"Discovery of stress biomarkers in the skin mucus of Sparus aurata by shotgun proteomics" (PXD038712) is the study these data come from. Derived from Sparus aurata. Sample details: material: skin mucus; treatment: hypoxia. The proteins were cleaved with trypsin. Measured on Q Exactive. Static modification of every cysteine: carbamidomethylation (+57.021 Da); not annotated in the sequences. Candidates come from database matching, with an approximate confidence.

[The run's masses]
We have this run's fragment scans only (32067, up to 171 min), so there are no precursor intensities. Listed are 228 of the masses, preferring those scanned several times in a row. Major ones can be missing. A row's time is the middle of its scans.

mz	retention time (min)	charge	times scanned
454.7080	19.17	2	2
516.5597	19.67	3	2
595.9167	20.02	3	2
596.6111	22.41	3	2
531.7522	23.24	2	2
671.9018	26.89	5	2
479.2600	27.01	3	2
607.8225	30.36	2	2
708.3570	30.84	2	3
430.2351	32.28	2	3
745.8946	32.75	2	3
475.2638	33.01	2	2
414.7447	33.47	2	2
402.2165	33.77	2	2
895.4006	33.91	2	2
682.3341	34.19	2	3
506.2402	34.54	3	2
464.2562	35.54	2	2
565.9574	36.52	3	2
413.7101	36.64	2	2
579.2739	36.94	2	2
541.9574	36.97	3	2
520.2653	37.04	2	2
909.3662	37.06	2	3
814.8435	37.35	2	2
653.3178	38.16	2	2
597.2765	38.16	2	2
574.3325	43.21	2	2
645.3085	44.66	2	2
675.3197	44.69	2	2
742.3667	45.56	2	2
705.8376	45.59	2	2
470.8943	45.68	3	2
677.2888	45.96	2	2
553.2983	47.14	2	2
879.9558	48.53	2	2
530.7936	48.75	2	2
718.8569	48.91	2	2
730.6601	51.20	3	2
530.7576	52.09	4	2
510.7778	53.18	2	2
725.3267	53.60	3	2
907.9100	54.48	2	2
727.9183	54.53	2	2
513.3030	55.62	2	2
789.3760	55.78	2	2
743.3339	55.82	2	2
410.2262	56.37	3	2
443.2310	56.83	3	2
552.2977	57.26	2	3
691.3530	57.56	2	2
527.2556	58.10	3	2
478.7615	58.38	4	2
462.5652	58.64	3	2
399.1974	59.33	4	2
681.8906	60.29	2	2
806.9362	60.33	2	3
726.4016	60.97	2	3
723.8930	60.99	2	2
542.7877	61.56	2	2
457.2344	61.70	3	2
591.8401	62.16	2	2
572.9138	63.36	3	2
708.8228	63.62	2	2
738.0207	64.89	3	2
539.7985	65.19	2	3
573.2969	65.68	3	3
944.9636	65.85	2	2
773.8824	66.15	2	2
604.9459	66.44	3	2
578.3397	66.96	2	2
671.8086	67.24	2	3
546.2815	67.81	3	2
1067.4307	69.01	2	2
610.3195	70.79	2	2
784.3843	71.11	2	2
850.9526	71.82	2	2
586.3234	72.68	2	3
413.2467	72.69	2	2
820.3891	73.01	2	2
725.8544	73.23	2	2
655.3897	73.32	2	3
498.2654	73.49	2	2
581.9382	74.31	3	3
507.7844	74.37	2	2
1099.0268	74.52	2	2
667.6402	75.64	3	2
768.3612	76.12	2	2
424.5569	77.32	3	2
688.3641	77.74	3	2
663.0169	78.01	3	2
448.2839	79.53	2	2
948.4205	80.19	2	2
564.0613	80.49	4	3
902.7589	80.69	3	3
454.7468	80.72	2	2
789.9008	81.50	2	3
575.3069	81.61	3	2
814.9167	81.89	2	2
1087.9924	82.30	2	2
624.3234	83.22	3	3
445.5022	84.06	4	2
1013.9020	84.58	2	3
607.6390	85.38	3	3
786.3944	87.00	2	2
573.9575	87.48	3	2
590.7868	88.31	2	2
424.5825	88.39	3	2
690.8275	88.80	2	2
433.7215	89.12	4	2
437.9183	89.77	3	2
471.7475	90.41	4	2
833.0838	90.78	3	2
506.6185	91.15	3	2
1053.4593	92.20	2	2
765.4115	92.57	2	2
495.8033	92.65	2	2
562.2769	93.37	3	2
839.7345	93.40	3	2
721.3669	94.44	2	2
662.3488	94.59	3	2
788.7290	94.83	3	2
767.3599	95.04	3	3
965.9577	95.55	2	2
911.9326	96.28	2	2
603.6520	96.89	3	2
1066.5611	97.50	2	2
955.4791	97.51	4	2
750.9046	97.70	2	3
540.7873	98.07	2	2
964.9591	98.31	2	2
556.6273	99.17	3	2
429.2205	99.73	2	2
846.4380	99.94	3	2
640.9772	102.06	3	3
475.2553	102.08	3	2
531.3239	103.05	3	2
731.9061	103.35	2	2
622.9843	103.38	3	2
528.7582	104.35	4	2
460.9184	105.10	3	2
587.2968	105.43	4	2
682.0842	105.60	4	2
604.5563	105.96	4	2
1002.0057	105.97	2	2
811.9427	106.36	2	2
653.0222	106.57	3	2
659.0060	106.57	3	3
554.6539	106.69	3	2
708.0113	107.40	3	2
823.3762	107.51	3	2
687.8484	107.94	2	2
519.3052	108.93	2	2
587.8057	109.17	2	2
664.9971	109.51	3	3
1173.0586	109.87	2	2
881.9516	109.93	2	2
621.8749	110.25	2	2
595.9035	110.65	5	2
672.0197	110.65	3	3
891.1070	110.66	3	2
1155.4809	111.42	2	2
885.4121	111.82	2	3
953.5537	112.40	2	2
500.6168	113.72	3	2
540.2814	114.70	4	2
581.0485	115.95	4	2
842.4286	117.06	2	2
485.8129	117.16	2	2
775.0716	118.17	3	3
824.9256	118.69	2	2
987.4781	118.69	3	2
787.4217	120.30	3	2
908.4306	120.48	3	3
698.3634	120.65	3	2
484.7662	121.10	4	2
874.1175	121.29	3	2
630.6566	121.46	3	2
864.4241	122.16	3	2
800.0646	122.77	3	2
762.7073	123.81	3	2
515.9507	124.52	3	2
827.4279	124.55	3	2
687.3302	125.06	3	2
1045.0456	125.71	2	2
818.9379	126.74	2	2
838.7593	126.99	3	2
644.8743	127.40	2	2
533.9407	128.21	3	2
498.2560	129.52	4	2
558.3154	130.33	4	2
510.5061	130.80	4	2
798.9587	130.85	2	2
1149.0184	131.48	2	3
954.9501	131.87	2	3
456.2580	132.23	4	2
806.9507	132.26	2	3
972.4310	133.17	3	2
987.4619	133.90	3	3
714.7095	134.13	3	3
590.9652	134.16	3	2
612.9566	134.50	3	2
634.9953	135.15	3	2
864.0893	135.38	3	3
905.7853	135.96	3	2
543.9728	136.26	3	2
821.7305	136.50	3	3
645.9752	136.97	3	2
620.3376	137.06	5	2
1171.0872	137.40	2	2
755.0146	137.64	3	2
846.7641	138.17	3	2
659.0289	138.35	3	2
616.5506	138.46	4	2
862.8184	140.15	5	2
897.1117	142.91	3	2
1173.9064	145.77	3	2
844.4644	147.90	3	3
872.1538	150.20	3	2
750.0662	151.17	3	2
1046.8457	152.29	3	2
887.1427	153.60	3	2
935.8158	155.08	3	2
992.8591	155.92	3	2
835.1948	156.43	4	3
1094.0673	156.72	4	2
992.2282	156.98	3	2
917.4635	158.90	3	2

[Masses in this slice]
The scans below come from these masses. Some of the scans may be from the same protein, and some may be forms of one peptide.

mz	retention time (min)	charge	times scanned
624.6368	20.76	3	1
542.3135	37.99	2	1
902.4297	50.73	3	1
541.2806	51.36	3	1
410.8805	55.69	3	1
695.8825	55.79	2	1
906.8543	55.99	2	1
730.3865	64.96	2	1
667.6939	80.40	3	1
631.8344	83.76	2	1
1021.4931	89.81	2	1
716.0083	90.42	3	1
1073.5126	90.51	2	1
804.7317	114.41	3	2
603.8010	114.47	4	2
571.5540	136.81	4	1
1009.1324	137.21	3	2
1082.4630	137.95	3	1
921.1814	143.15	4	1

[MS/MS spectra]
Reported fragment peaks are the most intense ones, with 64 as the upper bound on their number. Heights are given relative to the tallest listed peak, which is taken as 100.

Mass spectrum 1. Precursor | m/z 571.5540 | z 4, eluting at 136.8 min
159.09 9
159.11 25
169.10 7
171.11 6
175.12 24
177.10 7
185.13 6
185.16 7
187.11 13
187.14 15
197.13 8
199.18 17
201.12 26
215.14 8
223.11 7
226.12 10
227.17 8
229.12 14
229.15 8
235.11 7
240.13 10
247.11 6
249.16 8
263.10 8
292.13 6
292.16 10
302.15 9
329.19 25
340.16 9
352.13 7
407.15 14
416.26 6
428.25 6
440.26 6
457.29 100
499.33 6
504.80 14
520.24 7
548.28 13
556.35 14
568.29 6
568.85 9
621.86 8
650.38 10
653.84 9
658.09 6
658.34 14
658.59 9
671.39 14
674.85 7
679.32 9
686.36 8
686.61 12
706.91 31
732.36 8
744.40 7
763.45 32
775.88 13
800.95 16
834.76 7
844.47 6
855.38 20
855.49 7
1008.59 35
Shortlist:
1. SGFDLYGMLYKPQNLVPGRK, 0.99
From: dipeptidyl-peptidase IV (DPP9, A0A671VDL2)
Assignments: 457.29 = y4 | 229.15 = y4^2 | 556.35 = y5 | 1008.59 = y9 | 504.80 = y9^2 | 568.85 = y10^2 | 650.38 = y11^2 | 706.91 = y12^2 | 800.95 = y14^2 | 292.13 = b3 | 407.15 = b4 | 520.24 = b5 | 440.26 = y4-17 | 302.15 = GML internal | 340.16 = PQN internal | 352.13 = YGM internal

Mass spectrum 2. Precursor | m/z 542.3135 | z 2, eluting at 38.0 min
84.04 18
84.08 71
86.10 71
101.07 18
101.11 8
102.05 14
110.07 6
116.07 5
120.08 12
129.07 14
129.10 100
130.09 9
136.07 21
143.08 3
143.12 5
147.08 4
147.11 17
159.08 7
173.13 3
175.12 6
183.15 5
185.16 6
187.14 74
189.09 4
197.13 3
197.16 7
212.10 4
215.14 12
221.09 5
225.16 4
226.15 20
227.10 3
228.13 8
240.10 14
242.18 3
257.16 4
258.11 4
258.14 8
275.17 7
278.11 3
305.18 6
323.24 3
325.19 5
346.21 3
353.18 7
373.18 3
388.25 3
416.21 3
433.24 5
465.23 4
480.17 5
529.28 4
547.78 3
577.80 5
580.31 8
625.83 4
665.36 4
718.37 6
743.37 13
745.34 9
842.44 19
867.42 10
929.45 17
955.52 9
Shortlist:
1. KLVYFQGTK, 0.99
From: dipeptidyl-peptidase IV (DPP9, A0A671VDL2)
Assignments: 147.11 = y1 | 305.18 = y3 | 433.24 = y4 | 580.31 = y5 | 743.37 = y6 | 842.44 = y7 | 955.52 = y8 | 242.18 = b2 | 129.10 = y1-18 | 130.09 = y1-17 | 416.21 = y4-17 | 225.16 = b2-17 | 323.24 = b3-18 | 101.11 = a1 | 84.04 = Q-17 immonium | 84.08 = K-17 immonium | 86.10 = L/I immonium | 101.07 = Q immonium | 120.08 = F immonium | 136.07 = Y immonium

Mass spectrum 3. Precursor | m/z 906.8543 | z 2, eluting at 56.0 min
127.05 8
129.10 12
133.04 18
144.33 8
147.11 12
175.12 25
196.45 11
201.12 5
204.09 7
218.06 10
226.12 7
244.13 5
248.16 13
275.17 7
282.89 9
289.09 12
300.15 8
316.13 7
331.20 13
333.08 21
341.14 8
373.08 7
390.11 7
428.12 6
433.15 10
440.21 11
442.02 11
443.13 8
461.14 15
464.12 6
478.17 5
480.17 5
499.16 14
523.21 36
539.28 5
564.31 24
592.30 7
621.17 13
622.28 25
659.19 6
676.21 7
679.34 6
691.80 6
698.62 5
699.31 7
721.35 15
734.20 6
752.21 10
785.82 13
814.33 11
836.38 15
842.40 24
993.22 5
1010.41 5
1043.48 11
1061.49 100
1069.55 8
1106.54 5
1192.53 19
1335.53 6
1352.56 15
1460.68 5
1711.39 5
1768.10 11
Shortlist:
1. CGDGACMPQDVVCDTK, 0.99
From: ST14 transmembrane serine protease matriptase (st14, A0A671TUD1)
Assignments: 147.11 = y1 | 248.16 = y2 | 523.21 = y4 | 622.28 = y5 | 721.35 = y6 | 836.38 = y7 | 1061.49 = y9 | 1192.53 = y10 | 1352.56 = y11 | 218.06 = b2 | 333.08 = b3 | 390.11 = b4 | 461.14 = b5 | 621.17 = b6 | 752.21 = b7 | 129.10 = y1-18 | 1043.48 = y9-18 | 1335.53 = y11-17 | 443.13 = b5-18 | 734.20 = b7-18 | 133.04 = a1 | 433.15 = a5 | 226.12 = PQ internal | 289.09 = GAC internal | 341.14 = PQD internal | 440.21 = PQDV internal | 539.28 = PQDVV internal | 699.31 = PQDVVC internal

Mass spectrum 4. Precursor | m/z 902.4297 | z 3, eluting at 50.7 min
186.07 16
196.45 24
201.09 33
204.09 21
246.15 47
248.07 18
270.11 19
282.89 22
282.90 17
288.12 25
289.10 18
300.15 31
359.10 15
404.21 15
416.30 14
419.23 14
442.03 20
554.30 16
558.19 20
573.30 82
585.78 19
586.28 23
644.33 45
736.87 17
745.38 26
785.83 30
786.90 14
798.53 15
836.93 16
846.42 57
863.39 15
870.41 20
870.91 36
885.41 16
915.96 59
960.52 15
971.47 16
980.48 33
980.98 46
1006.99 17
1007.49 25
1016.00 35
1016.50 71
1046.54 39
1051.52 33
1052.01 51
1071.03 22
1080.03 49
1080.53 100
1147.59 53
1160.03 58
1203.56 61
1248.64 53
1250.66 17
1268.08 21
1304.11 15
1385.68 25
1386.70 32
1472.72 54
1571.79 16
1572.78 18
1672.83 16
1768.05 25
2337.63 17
Shortlist:
1. VAESCGAAESATVSHTTSITTAPTEAR, 0.99
From: Mitotic spindle organizing protein 2B (MZT2B, A0A671TQY2)
Assignments: 246.15 = y2 | 573.30 = y5 | 644.33 = y6 | 745.38 = y7 | 846.42 = y8 | 1046.54 = y10 | 1147.59 = y11 | 1248.64 = y12 | 1385.68 = y13 | 1472.72 = y14 | 736.87 = y14^2 | 1571.79 = y15 | 1672.83 = y16 | 836.93 = y16^2 | 915.96 = y18^2 | 980.48 = y19^2 | 1016.00 = y20^2 | 1051.52 = y21^2 | 1080.03 = y22^2 | 1160.03 = y23^2 | 1203.56 = y24^2 | 1268.08 = y25^2 | 300.15 = b3 | 971.47 = y19-18^2 | 1006.99 = y20-18^2 | 1007.49 = y20-17^2 | 1071.03 = y22-18^2 | 201.09 = AE internal | 248.07 = SC internal | 270.11 = AES-18 internal | 288.12 = AES internal | 289.10 = CGA internal | 980.98 = y19^2 13C | 1016.50 = y20^2 13C | 1052.01 = y21^2 13C | 1080.53 = y22^2 13C | 1386.70 = y13 13C

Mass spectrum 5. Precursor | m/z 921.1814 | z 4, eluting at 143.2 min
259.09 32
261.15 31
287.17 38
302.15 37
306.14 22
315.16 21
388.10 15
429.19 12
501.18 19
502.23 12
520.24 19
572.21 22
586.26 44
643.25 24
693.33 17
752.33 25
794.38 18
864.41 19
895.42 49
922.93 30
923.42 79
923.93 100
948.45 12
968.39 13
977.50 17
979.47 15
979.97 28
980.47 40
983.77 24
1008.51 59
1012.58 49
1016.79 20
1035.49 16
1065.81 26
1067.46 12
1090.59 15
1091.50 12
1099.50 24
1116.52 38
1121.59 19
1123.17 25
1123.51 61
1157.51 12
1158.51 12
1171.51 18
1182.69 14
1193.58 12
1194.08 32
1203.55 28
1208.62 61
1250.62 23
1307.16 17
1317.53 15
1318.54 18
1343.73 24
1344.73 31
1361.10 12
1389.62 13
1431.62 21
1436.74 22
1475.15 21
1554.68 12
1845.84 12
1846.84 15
Shortlist:
1. SAGVATFVTQEEFDRFTGYWWSPAAREESDGGK, 0.90
From: dipeptidyl-peptidase IV (DPP9, A0A671VDL2)
Assignments: 261.15 = y3 | 1116.52 = y11 | 1203.55 = y12 | 1389.62 = y13 | 1475.15 = y25^2 | 983.77 = y25^3 | 1016.79 = y26^3 | 1065.81 = y27^3 | 1099.50 = y28^3 | 1123.17 = y29^3 | 315.16 = b4 | 1091.50 = y19-18^2 | 287.17 = a4 | 1123.51 = y29^3 13C

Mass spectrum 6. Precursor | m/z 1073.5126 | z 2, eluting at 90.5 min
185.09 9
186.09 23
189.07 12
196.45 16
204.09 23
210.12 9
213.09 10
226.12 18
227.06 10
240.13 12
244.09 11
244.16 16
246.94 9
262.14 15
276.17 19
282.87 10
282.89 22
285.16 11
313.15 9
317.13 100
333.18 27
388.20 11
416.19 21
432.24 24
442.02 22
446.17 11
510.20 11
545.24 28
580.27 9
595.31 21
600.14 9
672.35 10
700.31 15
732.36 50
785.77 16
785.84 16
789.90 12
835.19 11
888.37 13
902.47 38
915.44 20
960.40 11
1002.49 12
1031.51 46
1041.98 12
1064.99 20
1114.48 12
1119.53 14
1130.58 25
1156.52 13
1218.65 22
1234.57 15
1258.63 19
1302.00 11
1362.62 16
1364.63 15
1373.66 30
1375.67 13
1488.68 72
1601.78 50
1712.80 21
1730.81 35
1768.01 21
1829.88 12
Shortlist:
1. MGQVEIDDQVEGLHYVADK, 0.99
From: dipeptidyl-peptidase IV (DPP9, A0A671VDL2)
Assignments: 262.14 = y2 | 333.18 = y3 | 432.24 = y4 | 595.31 = y5 | 732.36 = y6 | 902.47 = y8 | 1031.51 = y9 | 1130.58 = y10 | 1258.63 = y11 | 1373.66 = y12 | 1488.68 = y13 | 1601.78 = y14 | 1730.81 = y15 | 1829.88 = y16 | 915.44 = y16^2 | 189.07 = b2 | 317.13 = b3 | 416.19 = b4 | 545.24 = b5 | 888.37 = b8 | 1712.80 = y15-18 | 388.20 = a4 | 1064.99 = p-17^2 | 186.09 = GQ internal | 244.09 = DQ internal | 285.16 = GQV internal

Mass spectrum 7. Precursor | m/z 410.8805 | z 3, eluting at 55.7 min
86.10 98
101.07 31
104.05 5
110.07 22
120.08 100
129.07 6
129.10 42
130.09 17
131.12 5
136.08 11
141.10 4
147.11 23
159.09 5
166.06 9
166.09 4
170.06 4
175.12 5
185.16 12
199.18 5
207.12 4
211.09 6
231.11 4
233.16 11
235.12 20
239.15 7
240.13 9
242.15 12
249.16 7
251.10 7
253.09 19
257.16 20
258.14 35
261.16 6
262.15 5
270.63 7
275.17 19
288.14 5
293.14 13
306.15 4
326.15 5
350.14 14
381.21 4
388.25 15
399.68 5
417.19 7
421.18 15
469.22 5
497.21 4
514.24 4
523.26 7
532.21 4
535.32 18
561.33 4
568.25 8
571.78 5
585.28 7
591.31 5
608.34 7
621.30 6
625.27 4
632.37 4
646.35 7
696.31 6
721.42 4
Shortlist:
1. APHDFQFIQK, 0.99
From: dipeptidyl-peptidase IV (DPP9, A0A671VDL2)
Assignments: 147.11 = y1 | 275.17 = y2 | 388.25 = y3 | 535.32 = y4 | 306.15 = b3 | 421.18 = b4 | 211.09 = b4^2 | 568.25 = b5 | 696.31 = b6 | 129.10 = y1-18 | 130.09 = y1-17 | 257.16 = y2-18 | 258.14 = y2-17 | 646.35 = y5-17 | 523.26 = y8-17^2 | 571.78 = y9-17^2 | 288.14 = b3-18 | 141.10 = a2 | 207.12 = PH-28 internal | 233.16 = FI-28 internal | 235.12 = PH internal | 242.15 = IQ internal | 253.09 = HD internal | 261.16 = FI internal | 350.14 = PHD internal | 497.21 = PHDF internal | 625.27 = PHDFQ internal | 86.10 = L/I immonium | 101.07 = Q immonium | 110.07 = H immonium | 120.08 = F immonium

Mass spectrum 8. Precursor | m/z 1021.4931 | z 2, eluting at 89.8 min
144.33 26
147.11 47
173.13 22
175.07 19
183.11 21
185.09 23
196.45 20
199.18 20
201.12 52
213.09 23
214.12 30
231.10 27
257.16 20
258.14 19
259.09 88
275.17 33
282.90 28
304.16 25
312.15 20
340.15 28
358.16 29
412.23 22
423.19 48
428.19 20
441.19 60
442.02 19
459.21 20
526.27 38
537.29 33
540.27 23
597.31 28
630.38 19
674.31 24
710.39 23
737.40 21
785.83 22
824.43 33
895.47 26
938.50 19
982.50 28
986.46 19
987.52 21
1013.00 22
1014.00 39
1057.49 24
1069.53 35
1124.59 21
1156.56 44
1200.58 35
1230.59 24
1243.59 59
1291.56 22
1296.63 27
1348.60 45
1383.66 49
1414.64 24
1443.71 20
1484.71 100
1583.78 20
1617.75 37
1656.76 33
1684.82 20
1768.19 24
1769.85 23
Shortlist:
1. EEVTVTSGDWEVLANHGAK, 0.99
From: dipeptidyl-peptidase IV (DPP9, A0A671VDL2)
Assignments: 147.11 = y1 | 275.17 = y3 | 412.23 = y4 | 526.27 = y5 | 597.31 = y6 | 710.39 = y7 | 938.50 = y9 | 1124.59 = y10 | 1296.63 = y12 | 1383.66 = y13 | 1484.71 = y14 | 1583.78 = y15 | 1684.82 = y16 | 259.09 = b2 | 358.16 = b3 | 459.21 = b4 | 201.12 = y2-17 | 257.16 = y3-18 | 258.14 = y3-17 | 340.15 = b3-18 | 441.19 = b4-18 | 540.27 = b5-18 | 231.10 = a2

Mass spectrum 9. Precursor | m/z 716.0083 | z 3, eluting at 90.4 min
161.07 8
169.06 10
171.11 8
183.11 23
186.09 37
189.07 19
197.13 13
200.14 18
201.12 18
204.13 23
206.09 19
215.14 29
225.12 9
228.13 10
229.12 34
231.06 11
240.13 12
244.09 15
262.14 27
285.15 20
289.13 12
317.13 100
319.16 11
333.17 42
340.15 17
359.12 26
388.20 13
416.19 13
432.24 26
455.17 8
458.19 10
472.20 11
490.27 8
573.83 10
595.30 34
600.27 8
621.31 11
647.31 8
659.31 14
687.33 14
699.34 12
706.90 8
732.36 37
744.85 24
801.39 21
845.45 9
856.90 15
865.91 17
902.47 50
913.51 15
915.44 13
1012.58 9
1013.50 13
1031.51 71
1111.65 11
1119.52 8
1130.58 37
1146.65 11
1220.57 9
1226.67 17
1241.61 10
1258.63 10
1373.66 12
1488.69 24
The same neutral mass as scan 6, in a different charge state and at about the same time. Shared peaks include scan 6's y6, y8, y9, y10, y11, y12, y13 and y16^2.
Shortlist:
1. MGQVEIDDQVEGLHYVADK, 0.99
From: dipeptidyl-peptidase IV (DPP9, A0A671VDL2)
Assignments: 262.14 = y2 | 333.17 = y3 | 432.24 = y4 | 595.30 = y5 | 732.36 = y6 | 845.45 = y7 | 902.47 = y8 | 1031.51 = y9 | 1130.58 = y10 | 1258.63 = y11 | 1373.66 = y12 | 687.33 = y12^2 | 1488.69 = y13 | 744.85 = y13^2 | 801.39 = y14^2 | 865.91 = y15^2 | 915.44 = y16^2 | 189.07 = b2 | 317.13 = b3 | 416.19 = b4 | 1013.50 = y9-18 | 1241.61 = y11-17 | 621.31 = y11-17^2 | 856.90 = y15-18^2 | 161.07 = a2 | 289.13 = a3 | 388.20 = a4 | 171.11 = GL internal | 186.09 = GQ internal | 200.14 = QV-28 internal | 201.12 = VE-28 internal | 228.13 = QV internal | 229.12 = VE internal | 231.06 = DD internal | 244.09 = DQ internal | 285.15 = GQV internal | 359.12 = DDQ internal | 458.19 = DDQV internal | 472.20 = IDDQ internal

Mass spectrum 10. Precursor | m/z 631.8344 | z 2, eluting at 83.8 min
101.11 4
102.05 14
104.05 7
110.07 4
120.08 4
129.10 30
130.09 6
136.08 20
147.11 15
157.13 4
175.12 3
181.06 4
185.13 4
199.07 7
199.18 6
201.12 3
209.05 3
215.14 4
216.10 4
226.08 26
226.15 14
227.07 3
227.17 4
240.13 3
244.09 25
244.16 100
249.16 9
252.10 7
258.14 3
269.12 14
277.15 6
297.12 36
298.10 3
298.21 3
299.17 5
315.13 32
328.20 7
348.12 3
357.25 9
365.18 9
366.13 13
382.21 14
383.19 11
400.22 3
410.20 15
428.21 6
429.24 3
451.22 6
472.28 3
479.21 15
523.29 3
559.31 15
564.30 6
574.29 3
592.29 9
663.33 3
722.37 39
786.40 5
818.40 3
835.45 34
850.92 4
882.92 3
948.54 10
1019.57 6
Shortlist:
1. ENALLYSDIPK, 0.99
From: dipeptidyl-peptidase IV (DPP9, A0A671VDL2)
Assignments: 147.11 = y1 | 244.16 = y2 | 357.25 = y3 | 472.28 = y4 | 559.31 = y5 | 722.37 = y6 | 835.45 = y7 | 948.54 = y8 | 1019.57 = y9 | 244.09 = b2 | 315.13 = b3 | 428.21 = b4 | 129.10 = y1-18 | 130.09 = y1-17 | 226.15 = y2-18 | 226.08 = b2-18 | 227.07 = b2-17 | 297.12 = b3-18 | 298.10 = b3-17 | 410.20 = b4-18 | 523.29 = b5-18 | 102.05 = a1 | 216.10 = a2 | 400.22 = a4 | 157.13 = AL-28 internal | 185.13 = AL internal | 199.18 = LL-28 internal | 227.17 = LL internal | 249.16 = LY-28 internal | 277.15 = LY internal | 298.21 = ALL internal | 299.17 = NAL internal | 348.12 = YSD-18 internal | 366.13 = YSD internal | 479.21 = LYSD internal | 101.11 = K immonium | 136.08 = Y immonium

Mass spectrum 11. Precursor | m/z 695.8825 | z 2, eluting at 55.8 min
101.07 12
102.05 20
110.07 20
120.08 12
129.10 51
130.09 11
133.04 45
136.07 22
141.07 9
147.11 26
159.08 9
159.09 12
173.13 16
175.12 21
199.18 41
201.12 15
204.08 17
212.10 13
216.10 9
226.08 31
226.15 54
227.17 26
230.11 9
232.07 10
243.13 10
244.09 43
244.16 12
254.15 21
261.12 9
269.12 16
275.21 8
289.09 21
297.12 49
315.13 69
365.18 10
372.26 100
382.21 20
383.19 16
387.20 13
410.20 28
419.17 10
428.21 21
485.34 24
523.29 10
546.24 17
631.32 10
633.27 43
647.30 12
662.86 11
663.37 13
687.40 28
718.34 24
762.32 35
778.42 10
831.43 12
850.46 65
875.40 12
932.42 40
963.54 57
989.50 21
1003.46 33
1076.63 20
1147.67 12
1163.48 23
Against scan 10, this peptide measures about 128.10 Da heavier. Shared peaks include that scan's b2, b3, b4 and y1. Shifted by that mass: scan 10's y2 to 372.26 (y3 here), y3 to 485.34 (y4 here), y5 to 687.40 (y6 here), y6 to 850.46 (y7 here), y7 to 963.54 (y8 here).
Shortlist:
1. ENALLYSDIPKK, 0.99
From: dipeptidyl-peptidase IV (DPP9, A0A671VDL2)
Assignments: 147.11 = y1 | 275.21 = y2 | 372.26 = y3 | 485.34 = y4 | 687.40 = y6 | 850.46 = y7 | 963.54 = y8 | 1076.63 = y9 | 1147.67 = y10 | 244.09 = b2 | 315.13 = b3 | 428.21 = b4 | 129.10 = y1-18 | 130.09 = y1-17 | 226.08 = b2-18 | 297.12 = b3-18 | 410.20 = b4-18 | 523.29 = b5-18 | 102.05 = a1 | 216.10 = a2 | 226.15 = PK internal | 136.07 = Y immonium
Probable co-eluting peptide: LLCAGLESPNCR/2 at m/z 695.33, with 175.12 = y1 | 227.17 = b2 | 387.20 = b3 | 546.24 = y4 | 633.27 = y5 | 762.32 = y6 | 875.40 = y7 | 932.42 = y8 | 1003.46 = y9 | 1163.48 = y10

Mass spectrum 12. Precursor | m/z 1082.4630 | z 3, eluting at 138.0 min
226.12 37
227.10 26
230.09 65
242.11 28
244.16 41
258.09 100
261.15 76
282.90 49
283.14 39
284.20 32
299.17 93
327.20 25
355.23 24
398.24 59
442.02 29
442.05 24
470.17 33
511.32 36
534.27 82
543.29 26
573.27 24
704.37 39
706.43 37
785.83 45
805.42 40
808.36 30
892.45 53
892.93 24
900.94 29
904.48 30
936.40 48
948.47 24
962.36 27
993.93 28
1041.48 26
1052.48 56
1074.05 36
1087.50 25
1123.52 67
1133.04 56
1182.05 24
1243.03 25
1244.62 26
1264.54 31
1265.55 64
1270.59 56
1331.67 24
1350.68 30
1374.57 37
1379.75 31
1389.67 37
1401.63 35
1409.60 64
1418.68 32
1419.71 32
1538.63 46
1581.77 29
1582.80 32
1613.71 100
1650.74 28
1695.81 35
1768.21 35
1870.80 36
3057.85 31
Shortlist:
1. GFSAEYSAYDPANPCPDMFACSTGICINK picked at isotope +2, 0.80
2. GFSAEYSAYDPAN[+0.9840]PCPDMFACSTGICINK picked at isotope +1, 0.05
The extra dalton could be deamidation or an isotope peak.
From: ST14 transmembrane serine protease matriptase (st14, A0A671TUD1)
Assignments, taking the likeliest candidate: 261.15 = y2 | 534.27 = y4 | 704.37 = y6 | 805.42 = y7 | 892.45 = y8 | 1052.48 = y9 | 1123.52 = y10 | 1270.59 = y11 | 1401.63 = y12 | 1613.71 = y14 | 1870.80 = y16 | 1243.03 = y22-17^2 | 283.14 = PAN internal | 470.17 = PCPD internal

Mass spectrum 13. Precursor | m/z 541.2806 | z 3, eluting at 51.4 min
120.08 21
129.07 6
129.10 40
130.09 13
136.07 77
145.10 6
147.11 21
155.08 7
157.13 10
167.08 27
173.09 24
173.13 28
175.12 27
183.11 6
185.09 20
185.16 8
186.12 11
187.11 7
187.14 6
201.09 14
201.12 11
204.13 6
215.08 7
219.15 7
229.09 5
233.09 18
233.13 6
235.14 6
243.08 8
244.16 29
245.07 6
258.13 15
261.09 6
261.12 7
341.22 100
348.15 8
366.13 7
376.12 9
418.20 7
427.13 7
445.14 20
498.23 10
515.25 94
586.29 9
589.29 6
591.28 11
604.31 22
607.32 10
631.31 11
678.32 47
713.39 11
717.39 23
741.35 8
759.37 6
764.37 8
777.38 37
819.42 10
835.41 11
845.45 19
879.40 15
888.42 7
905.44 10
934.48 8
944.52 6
Shortlist:
1. AGKPYSLQVYPNER, 0.99
From: dipeptidyl-peptidase IV (DPP9, A0A671VDL2)
Assignments: 175.12 = y1 | 418.20 = y3 | 515.25 = y4 | 258.13 = y4^2 | 678.32 = y5 | 777.38 = y6 | 905.44 = y7 | 129.07 = b2 | 604.31 = b6 | 717.39 = b7 | 845.45 = b8 | 944.52 = b9 | 498.23 = y4-17 | 759.37 = y6-18 | 888.42 = y7-17 | 120.08 = b3-18^2 | 586.29 = b6-18 | 173.13 = SL-28 internal | 183.11 = SL-18 internal | 186.12 = GK internal | 201.12 = SL internal | 233.13 = PY-28 internal | 261.12 = PY internal | 341.22 = LQV internal | 348.15 = PYS internal | 589.29 = PYSLQ internal | 136.07 = Y immonium

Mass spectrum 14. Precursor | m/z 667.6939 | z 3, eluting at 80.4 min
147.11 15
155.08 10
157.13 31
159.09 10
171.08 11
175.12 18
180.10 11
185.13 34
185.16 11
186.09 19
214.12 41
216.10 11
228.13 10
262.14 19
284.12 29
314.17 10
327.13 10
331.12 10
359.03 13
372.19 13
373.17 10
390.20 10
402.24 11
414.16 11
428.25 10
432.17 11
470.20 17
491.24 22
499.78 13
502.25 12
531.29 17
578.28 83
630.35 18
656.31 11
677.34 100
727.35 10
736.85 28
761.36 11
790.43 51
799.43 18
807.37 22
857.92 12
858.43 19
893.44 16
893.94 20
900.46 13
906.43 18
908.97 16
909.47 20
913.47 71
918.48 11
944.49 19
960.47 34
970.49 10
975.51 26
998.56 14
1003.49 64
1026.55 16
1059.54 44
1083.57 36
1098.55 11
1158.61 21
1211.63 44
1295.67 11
Shortlist:
1. IAEIRTDNLGQIVSTQDK, 0.99
From: dipeptidyl-peptidase IV (DPP9, A0A671VDL2)
Assignments: 147.11 = y1 | 262.14 = y2 | 390.20 = y3 | 491.24 = y4 | 578.28 = y5 | 677.34 = y6 | 790.43 = y7 | 918.48 = y8 | 975.51 = y9 | 908.97 = y16^2 | 944.49 = y17^2 | 185.13 = b2 | 314.17 = b3 | 799.43 = b7 | 913.47 = b8 | 1026.55 = b9 | 1083.57 = b10 | 1211.63 = b11 | 372.19 = y3-18 | 373.17 = y3-17 | 157.13 = a2 | 998.56 = a9 | 186.09 = GQ internal | 228.13 = NL internal | 331.12 = TDN internal | 428.25 = QIVS internal | 432.17 = STQD internal | 909.47 = y16^2 13C
Probable co-eluting peptide: GGVASGFQHVVTNDVEVQR/3 at m/z 667.01, with 175.12 = y1 | 214.12 = b3 | 402.24 = y3 | 531.29 = y4 | 630.35 = y5 | 960.47 = y8 | 1059.54 = y9 | 1158.61 = y10 | 1295.67 = y11

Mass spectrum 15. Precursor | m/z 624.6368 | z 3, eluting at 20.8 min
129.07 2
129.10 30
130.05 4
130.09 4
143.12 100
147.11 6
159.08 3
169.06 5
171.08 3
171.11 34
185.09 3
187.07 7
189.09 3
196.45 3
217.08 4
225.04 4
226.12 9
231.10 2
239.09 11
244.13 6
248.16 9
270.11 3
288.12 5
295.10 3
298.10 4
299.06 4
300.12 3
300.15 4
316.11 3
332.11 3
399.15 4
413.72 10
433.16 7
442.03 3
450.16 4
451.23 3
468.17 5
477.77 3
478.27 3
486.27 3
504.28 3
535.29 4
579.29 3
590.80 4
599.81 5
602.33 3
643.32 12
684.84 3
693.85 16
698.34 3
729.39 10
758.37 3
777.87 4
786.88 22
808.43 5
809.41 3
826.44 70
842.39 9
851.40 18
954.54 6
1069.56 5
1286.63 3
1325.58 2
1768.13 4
Shortlist: no reliable match

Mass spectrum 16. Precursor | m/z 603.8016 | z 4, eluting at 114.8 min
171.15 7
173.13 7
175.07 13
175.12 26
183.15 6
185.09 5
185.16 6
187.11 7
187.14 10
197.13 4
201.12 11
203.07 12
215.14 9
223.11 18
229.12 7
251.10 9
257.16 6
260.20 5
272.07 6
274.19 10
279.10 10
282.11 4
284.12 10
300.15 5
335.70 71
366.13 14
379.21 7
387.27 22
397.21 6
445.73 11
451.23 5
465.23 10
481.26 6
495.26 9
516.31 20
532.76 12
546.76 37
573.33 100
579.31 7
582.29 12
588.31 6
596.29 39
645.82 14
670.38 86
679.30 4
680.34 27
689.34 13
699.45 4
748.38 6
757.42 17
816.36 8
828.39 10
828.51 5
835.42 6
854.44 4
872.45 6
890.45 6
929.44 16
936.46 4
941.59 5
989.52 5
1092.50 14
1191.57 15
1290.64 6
Shortlist:
1. DSPLEHHLYVVSYDSPGEIVR, 0.99
From: dipeptidyl-peptidase IV (DPP9, A0A671VDL2)
Assignments: 175.12 = y1 | 274.19 = y2 | 387.27 = y3 | 516.31 = y4 | 573.33 = y5 | 670.38 = y6 | 335.70 = y6^2 | 757.42 = y7 | 379.21 = y7^2 | 872.45 = y8 | 203.07 = b2 | 679.30 = b6 | 816.36 = b7 | 929.44 = b8 | 465.23 = b8^2 | 1092.50 = b9 | 546.76 = b9^2 | 1191.57 = b10 | 596.29 = b10^2 | 1290.64 = b11 | 645.82 = b11^2 | 689.34 = b12^2 | 828.39 = b14^2 | 257.16 = y2-17 | 854.44 = y8-18 | 282.11 = b3-18 | 680.34 = b12-18^2 | 175.07 = a2 | 185.09 = SP internal | 187.11 = VS internal | 223.11 = SY-28 internal | 251.10 = SY internal | 279.10 = YD internal | 284.12 = PGE internal | 300.15 = GEI internal | 366.13 = SYD internal | 397.21 = PGEI internal

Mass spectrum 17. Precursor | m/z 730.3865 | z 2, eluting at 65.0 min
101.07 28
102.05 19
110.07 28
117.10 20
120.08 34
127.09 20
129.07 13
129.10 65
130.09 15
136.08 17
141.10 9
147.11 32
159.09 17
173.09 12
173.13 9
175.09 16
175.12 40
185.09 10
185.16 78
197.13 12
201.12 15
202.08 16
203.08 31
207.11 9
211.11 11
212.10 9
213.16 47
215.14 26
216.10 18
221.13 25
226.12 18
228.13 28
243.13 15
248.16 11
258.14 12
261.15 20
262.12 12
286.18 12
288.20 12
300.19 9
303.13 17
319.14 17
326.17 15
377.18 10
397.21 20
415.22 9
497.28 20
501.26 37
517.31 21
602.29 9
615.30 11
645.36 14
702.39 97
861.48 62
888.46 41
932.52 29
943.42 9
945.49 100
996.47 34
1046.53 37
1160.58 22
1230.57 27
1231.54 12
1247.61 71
Shortlist:
1. VLSNTGWGQTQIR, 0.99
From: Trinucleotide repeat-containing gene 6B protein-like (tnrc6ba, A0A671ULP8)
Assignments: 175.12 = y1 | 288.20 = y2 | 517.31 = y4 | 645.36 = y5 | 702.39 = y6 | 888.46 = y7 | 945.49 = y8 | 1046.53 = y9 | 1160.58 = y10 | 1247.61 = y11 | 213.16 = b2 | 300.19 = b3 | 615.30 = y11-18^2 | 397.21 = b4-17 | 185.16 = a2 | 173.13 = LS-28 internal | 201.12 = LS internal | 202.08 = SN internal | 216.10 = NT internal | 303.13 = SNT internal | 101.07 = Q immonium | 159.09 = W immonium

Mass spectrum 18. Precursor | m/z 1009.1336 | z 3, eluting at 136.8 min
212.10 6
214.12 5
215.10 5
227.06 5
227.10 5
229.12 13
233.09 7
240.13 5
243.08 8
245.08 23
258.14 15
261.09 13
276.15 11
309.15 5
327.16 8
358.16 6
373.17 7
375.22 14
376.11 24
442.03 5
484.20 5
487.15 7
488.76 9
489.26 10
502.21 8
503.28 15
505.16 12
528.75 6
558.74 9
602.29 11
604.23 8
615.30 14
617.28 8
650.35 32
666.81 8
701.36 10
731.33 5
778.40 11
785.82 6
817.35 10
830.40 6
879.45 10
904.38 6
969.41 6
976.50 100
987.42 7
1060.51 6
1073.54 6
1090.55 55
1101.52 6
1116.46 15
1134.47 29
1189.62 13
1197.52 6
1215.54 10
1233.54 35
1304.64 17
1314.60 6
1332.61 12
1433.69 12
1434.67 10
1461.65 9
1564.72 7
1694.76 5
Shortlist:
1. TGVDELSDSTEVVEMEDVNPTQFQVEK, 0.99
From: dipeptidyl-peptidase IV (DPP9, A0A671VDL2)
Assignments: 276.15 = y2 | 375.22 = y3 | 503.28 = y4 | 650.35 = y5 | 778.40 = y6 | 879.45 = y7 | 976.50 = y8 | 488.76 = y8^2 | 1090.55 = y9 | 1189.62 = y10 | 1304.64 = y11 | 1433.69 = y12 | 1564.72 = y13 | 258.14 = b3 | 373.17 = b4 | 502.21 = b5 | 615.30 = b6 | 817.35 = b8 | 904.38 = b9 | 1134.47 = b11 | 1233.54 = b12 | 1332.61 = b13 | 1461.65 = b14 | 1197.52 = y21-17^2 | 240.13 = b3-18 | 484.20 = b5-18 | 987.42 = b10-18 | 1116.46 = b11-18 | 1215.54 = b12-18 | 1314.60 = b13-18 | 212.10 = NP internal | 214.12 = VN internal | 215.10 = VD internal | 227.06 = DE-18 internal | 229.12 = EV internal | 233.09 = EM-28 internal | 243.08 = EM-18 internal | 245.08 = DE internal | 261.09 = EM internal | 309.15 = PTQ-18 internal | 327.16 = PTQ internal | 358.16 = DEL internal | 376.11 = MED internal | 505.16 = EMED internal | 602.29 = PTQFQ internal | 701.36 = PTQFQV internal | 489.26 = y8^2 13C

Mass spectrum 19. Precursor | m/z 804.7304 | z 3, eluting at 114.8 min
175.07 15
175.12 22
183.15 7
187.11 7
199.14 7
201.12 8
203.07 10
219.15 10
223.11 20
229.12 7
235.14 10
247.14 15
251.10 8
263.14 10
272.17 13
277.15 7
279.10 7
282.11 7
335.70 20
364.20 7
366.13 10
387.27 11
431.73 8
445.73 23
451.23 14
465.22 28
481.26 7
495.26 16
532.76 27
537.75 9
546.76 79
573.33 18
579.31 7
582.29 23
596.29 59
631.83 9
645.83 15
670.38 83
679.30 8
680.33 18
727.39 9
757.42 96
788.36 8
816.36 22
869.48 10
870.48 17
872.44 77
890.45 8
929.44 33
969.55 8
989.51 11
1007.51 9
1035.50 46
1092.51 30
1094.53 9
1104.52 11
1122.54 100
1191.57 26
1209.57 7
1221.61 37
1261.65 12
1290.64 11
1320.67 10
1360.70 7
Same neutral mass as scan 16, in a different charge state and at about the same time. The peaks in common include scan 16's b11^2, y1, y3, y5, y6, y6^2, y7 and y8.
Shortlist:
1. DSPLEHHLYVVSYDSPGEIVR, 0.99
From: dipeptidyl-peptidase IV (DPP9, A0A671VDL2)
Assignments: 175.12 = y1 | 387.27 = y3 | 573.33 = y5 | 670.38 = y6 | 335.70 = y6^2 | 757.42 = y7 | 872.44 = y8 | 1035.50 = y9 | 1122.54 = y10 | 1221.61 = y11 | 1320.67 = y12 | 203.07 = b2 | 679.30 = b6 | 816.36 = b7 | 929.44 = b8 | 465.22 = b8^2 | 1092.51 = b9 | 546.76 = b9^2 | 1191.57 = b10 | 596.29 = b10^2 | 1290.64 = b11 | 645.83 = b11^2 | 1104.52 = y10-18 | 282.11 = b3-18 | 537.75 = b9-18^2 | 680.33 = b12-18^2 | 175.07 = a2 | 788.36 = a7 | 187.11 = VS internal | 199.14 = VV internal | 223.11 = SY-28 internal | 235.14 = YV-28 internal | 251.10 = SY internal | 263.14 = YV internal | 277.15 = LY internal | 279.10 = YD internal | 366.13 = SYD internal | 727.39 = PLEHHL internal

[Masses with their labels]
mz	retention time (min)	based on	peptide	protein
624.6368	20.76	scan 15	unassigned	-
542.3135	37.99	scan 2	KLVYFQGTK	DPP9
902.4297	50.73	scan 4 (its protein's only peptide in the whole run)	VAESCGAAESATVSHTTSITTAPTEAR	MZT2B (rests on one peptide)
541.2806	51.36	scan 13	AGKPYSLQVYPNER	DPP9
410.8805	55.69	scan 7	APHDFQFIQK	DPP9
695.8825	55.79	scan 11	ENALLYSDIPKK	DPP9
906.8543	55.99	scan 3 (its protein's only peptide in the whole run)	CGDGACMPQDVVCDTK	st14 (rests on one peptide)
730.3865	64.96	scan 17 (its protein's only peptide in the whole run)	VLSNTGWGQTQIR	tnrc6ba (rests on one peptide)
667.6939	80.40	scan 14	IAEIRTDNLGQIVSTQDK	DPP9
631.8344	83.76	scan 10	ENALLYSDIPK	DPP9
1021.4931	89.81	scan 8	EEVTVTSGDWEVLANHGAK	DPP9
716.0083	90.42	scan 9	MGQVEIDDQVEGLHYVADK	DPP9
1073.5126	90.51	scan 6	MGQVEIDDQVEGLHYVADK	DPP9
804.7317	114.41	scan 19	DSPLEHHLYVVSYDSPGEIVR	DPP9
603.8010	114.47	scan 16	DSPLEHHLYVVSYDSPGEIVR	DPP9
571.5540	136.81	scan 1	SGFDLYGMLYKPQNLVPGRK	DPP9
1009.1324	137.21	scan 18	TGVDELSDSTEVVEMEDVNPTQFQVEK	DPP9
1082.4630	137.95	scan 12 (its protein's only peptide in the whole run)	GFSAEYSAYDPANPCPDMFACSTGICINK picked at isotope +2 (uncertain)	st14 (rests on one peptide)
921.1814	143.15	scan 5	SAGVATFVTQEEFDRFTGYWWSPAAREESDGGK	DPP9

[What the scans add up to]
- Scans 1, 2, 5, 6, 7, 8, 9, 10, 11, 13, 14, 16, 18 and 19: 12 peptides of dipeptidyl-peptidase IV (DPP9, A0A671VDL2). These scans cover residues 68-94, 118-127, 148-159, 303-335, 383-400, 548-566, 580-609, 686-705, 766-784 and 895-908 of its 932 residues.
- Scans 3 and 12: 2 peptides of ST14 transmembrane serine protease matriptase (st14, A0A671TUD1). These scans cover residues 431-459 and 523-538 of its 841 residues.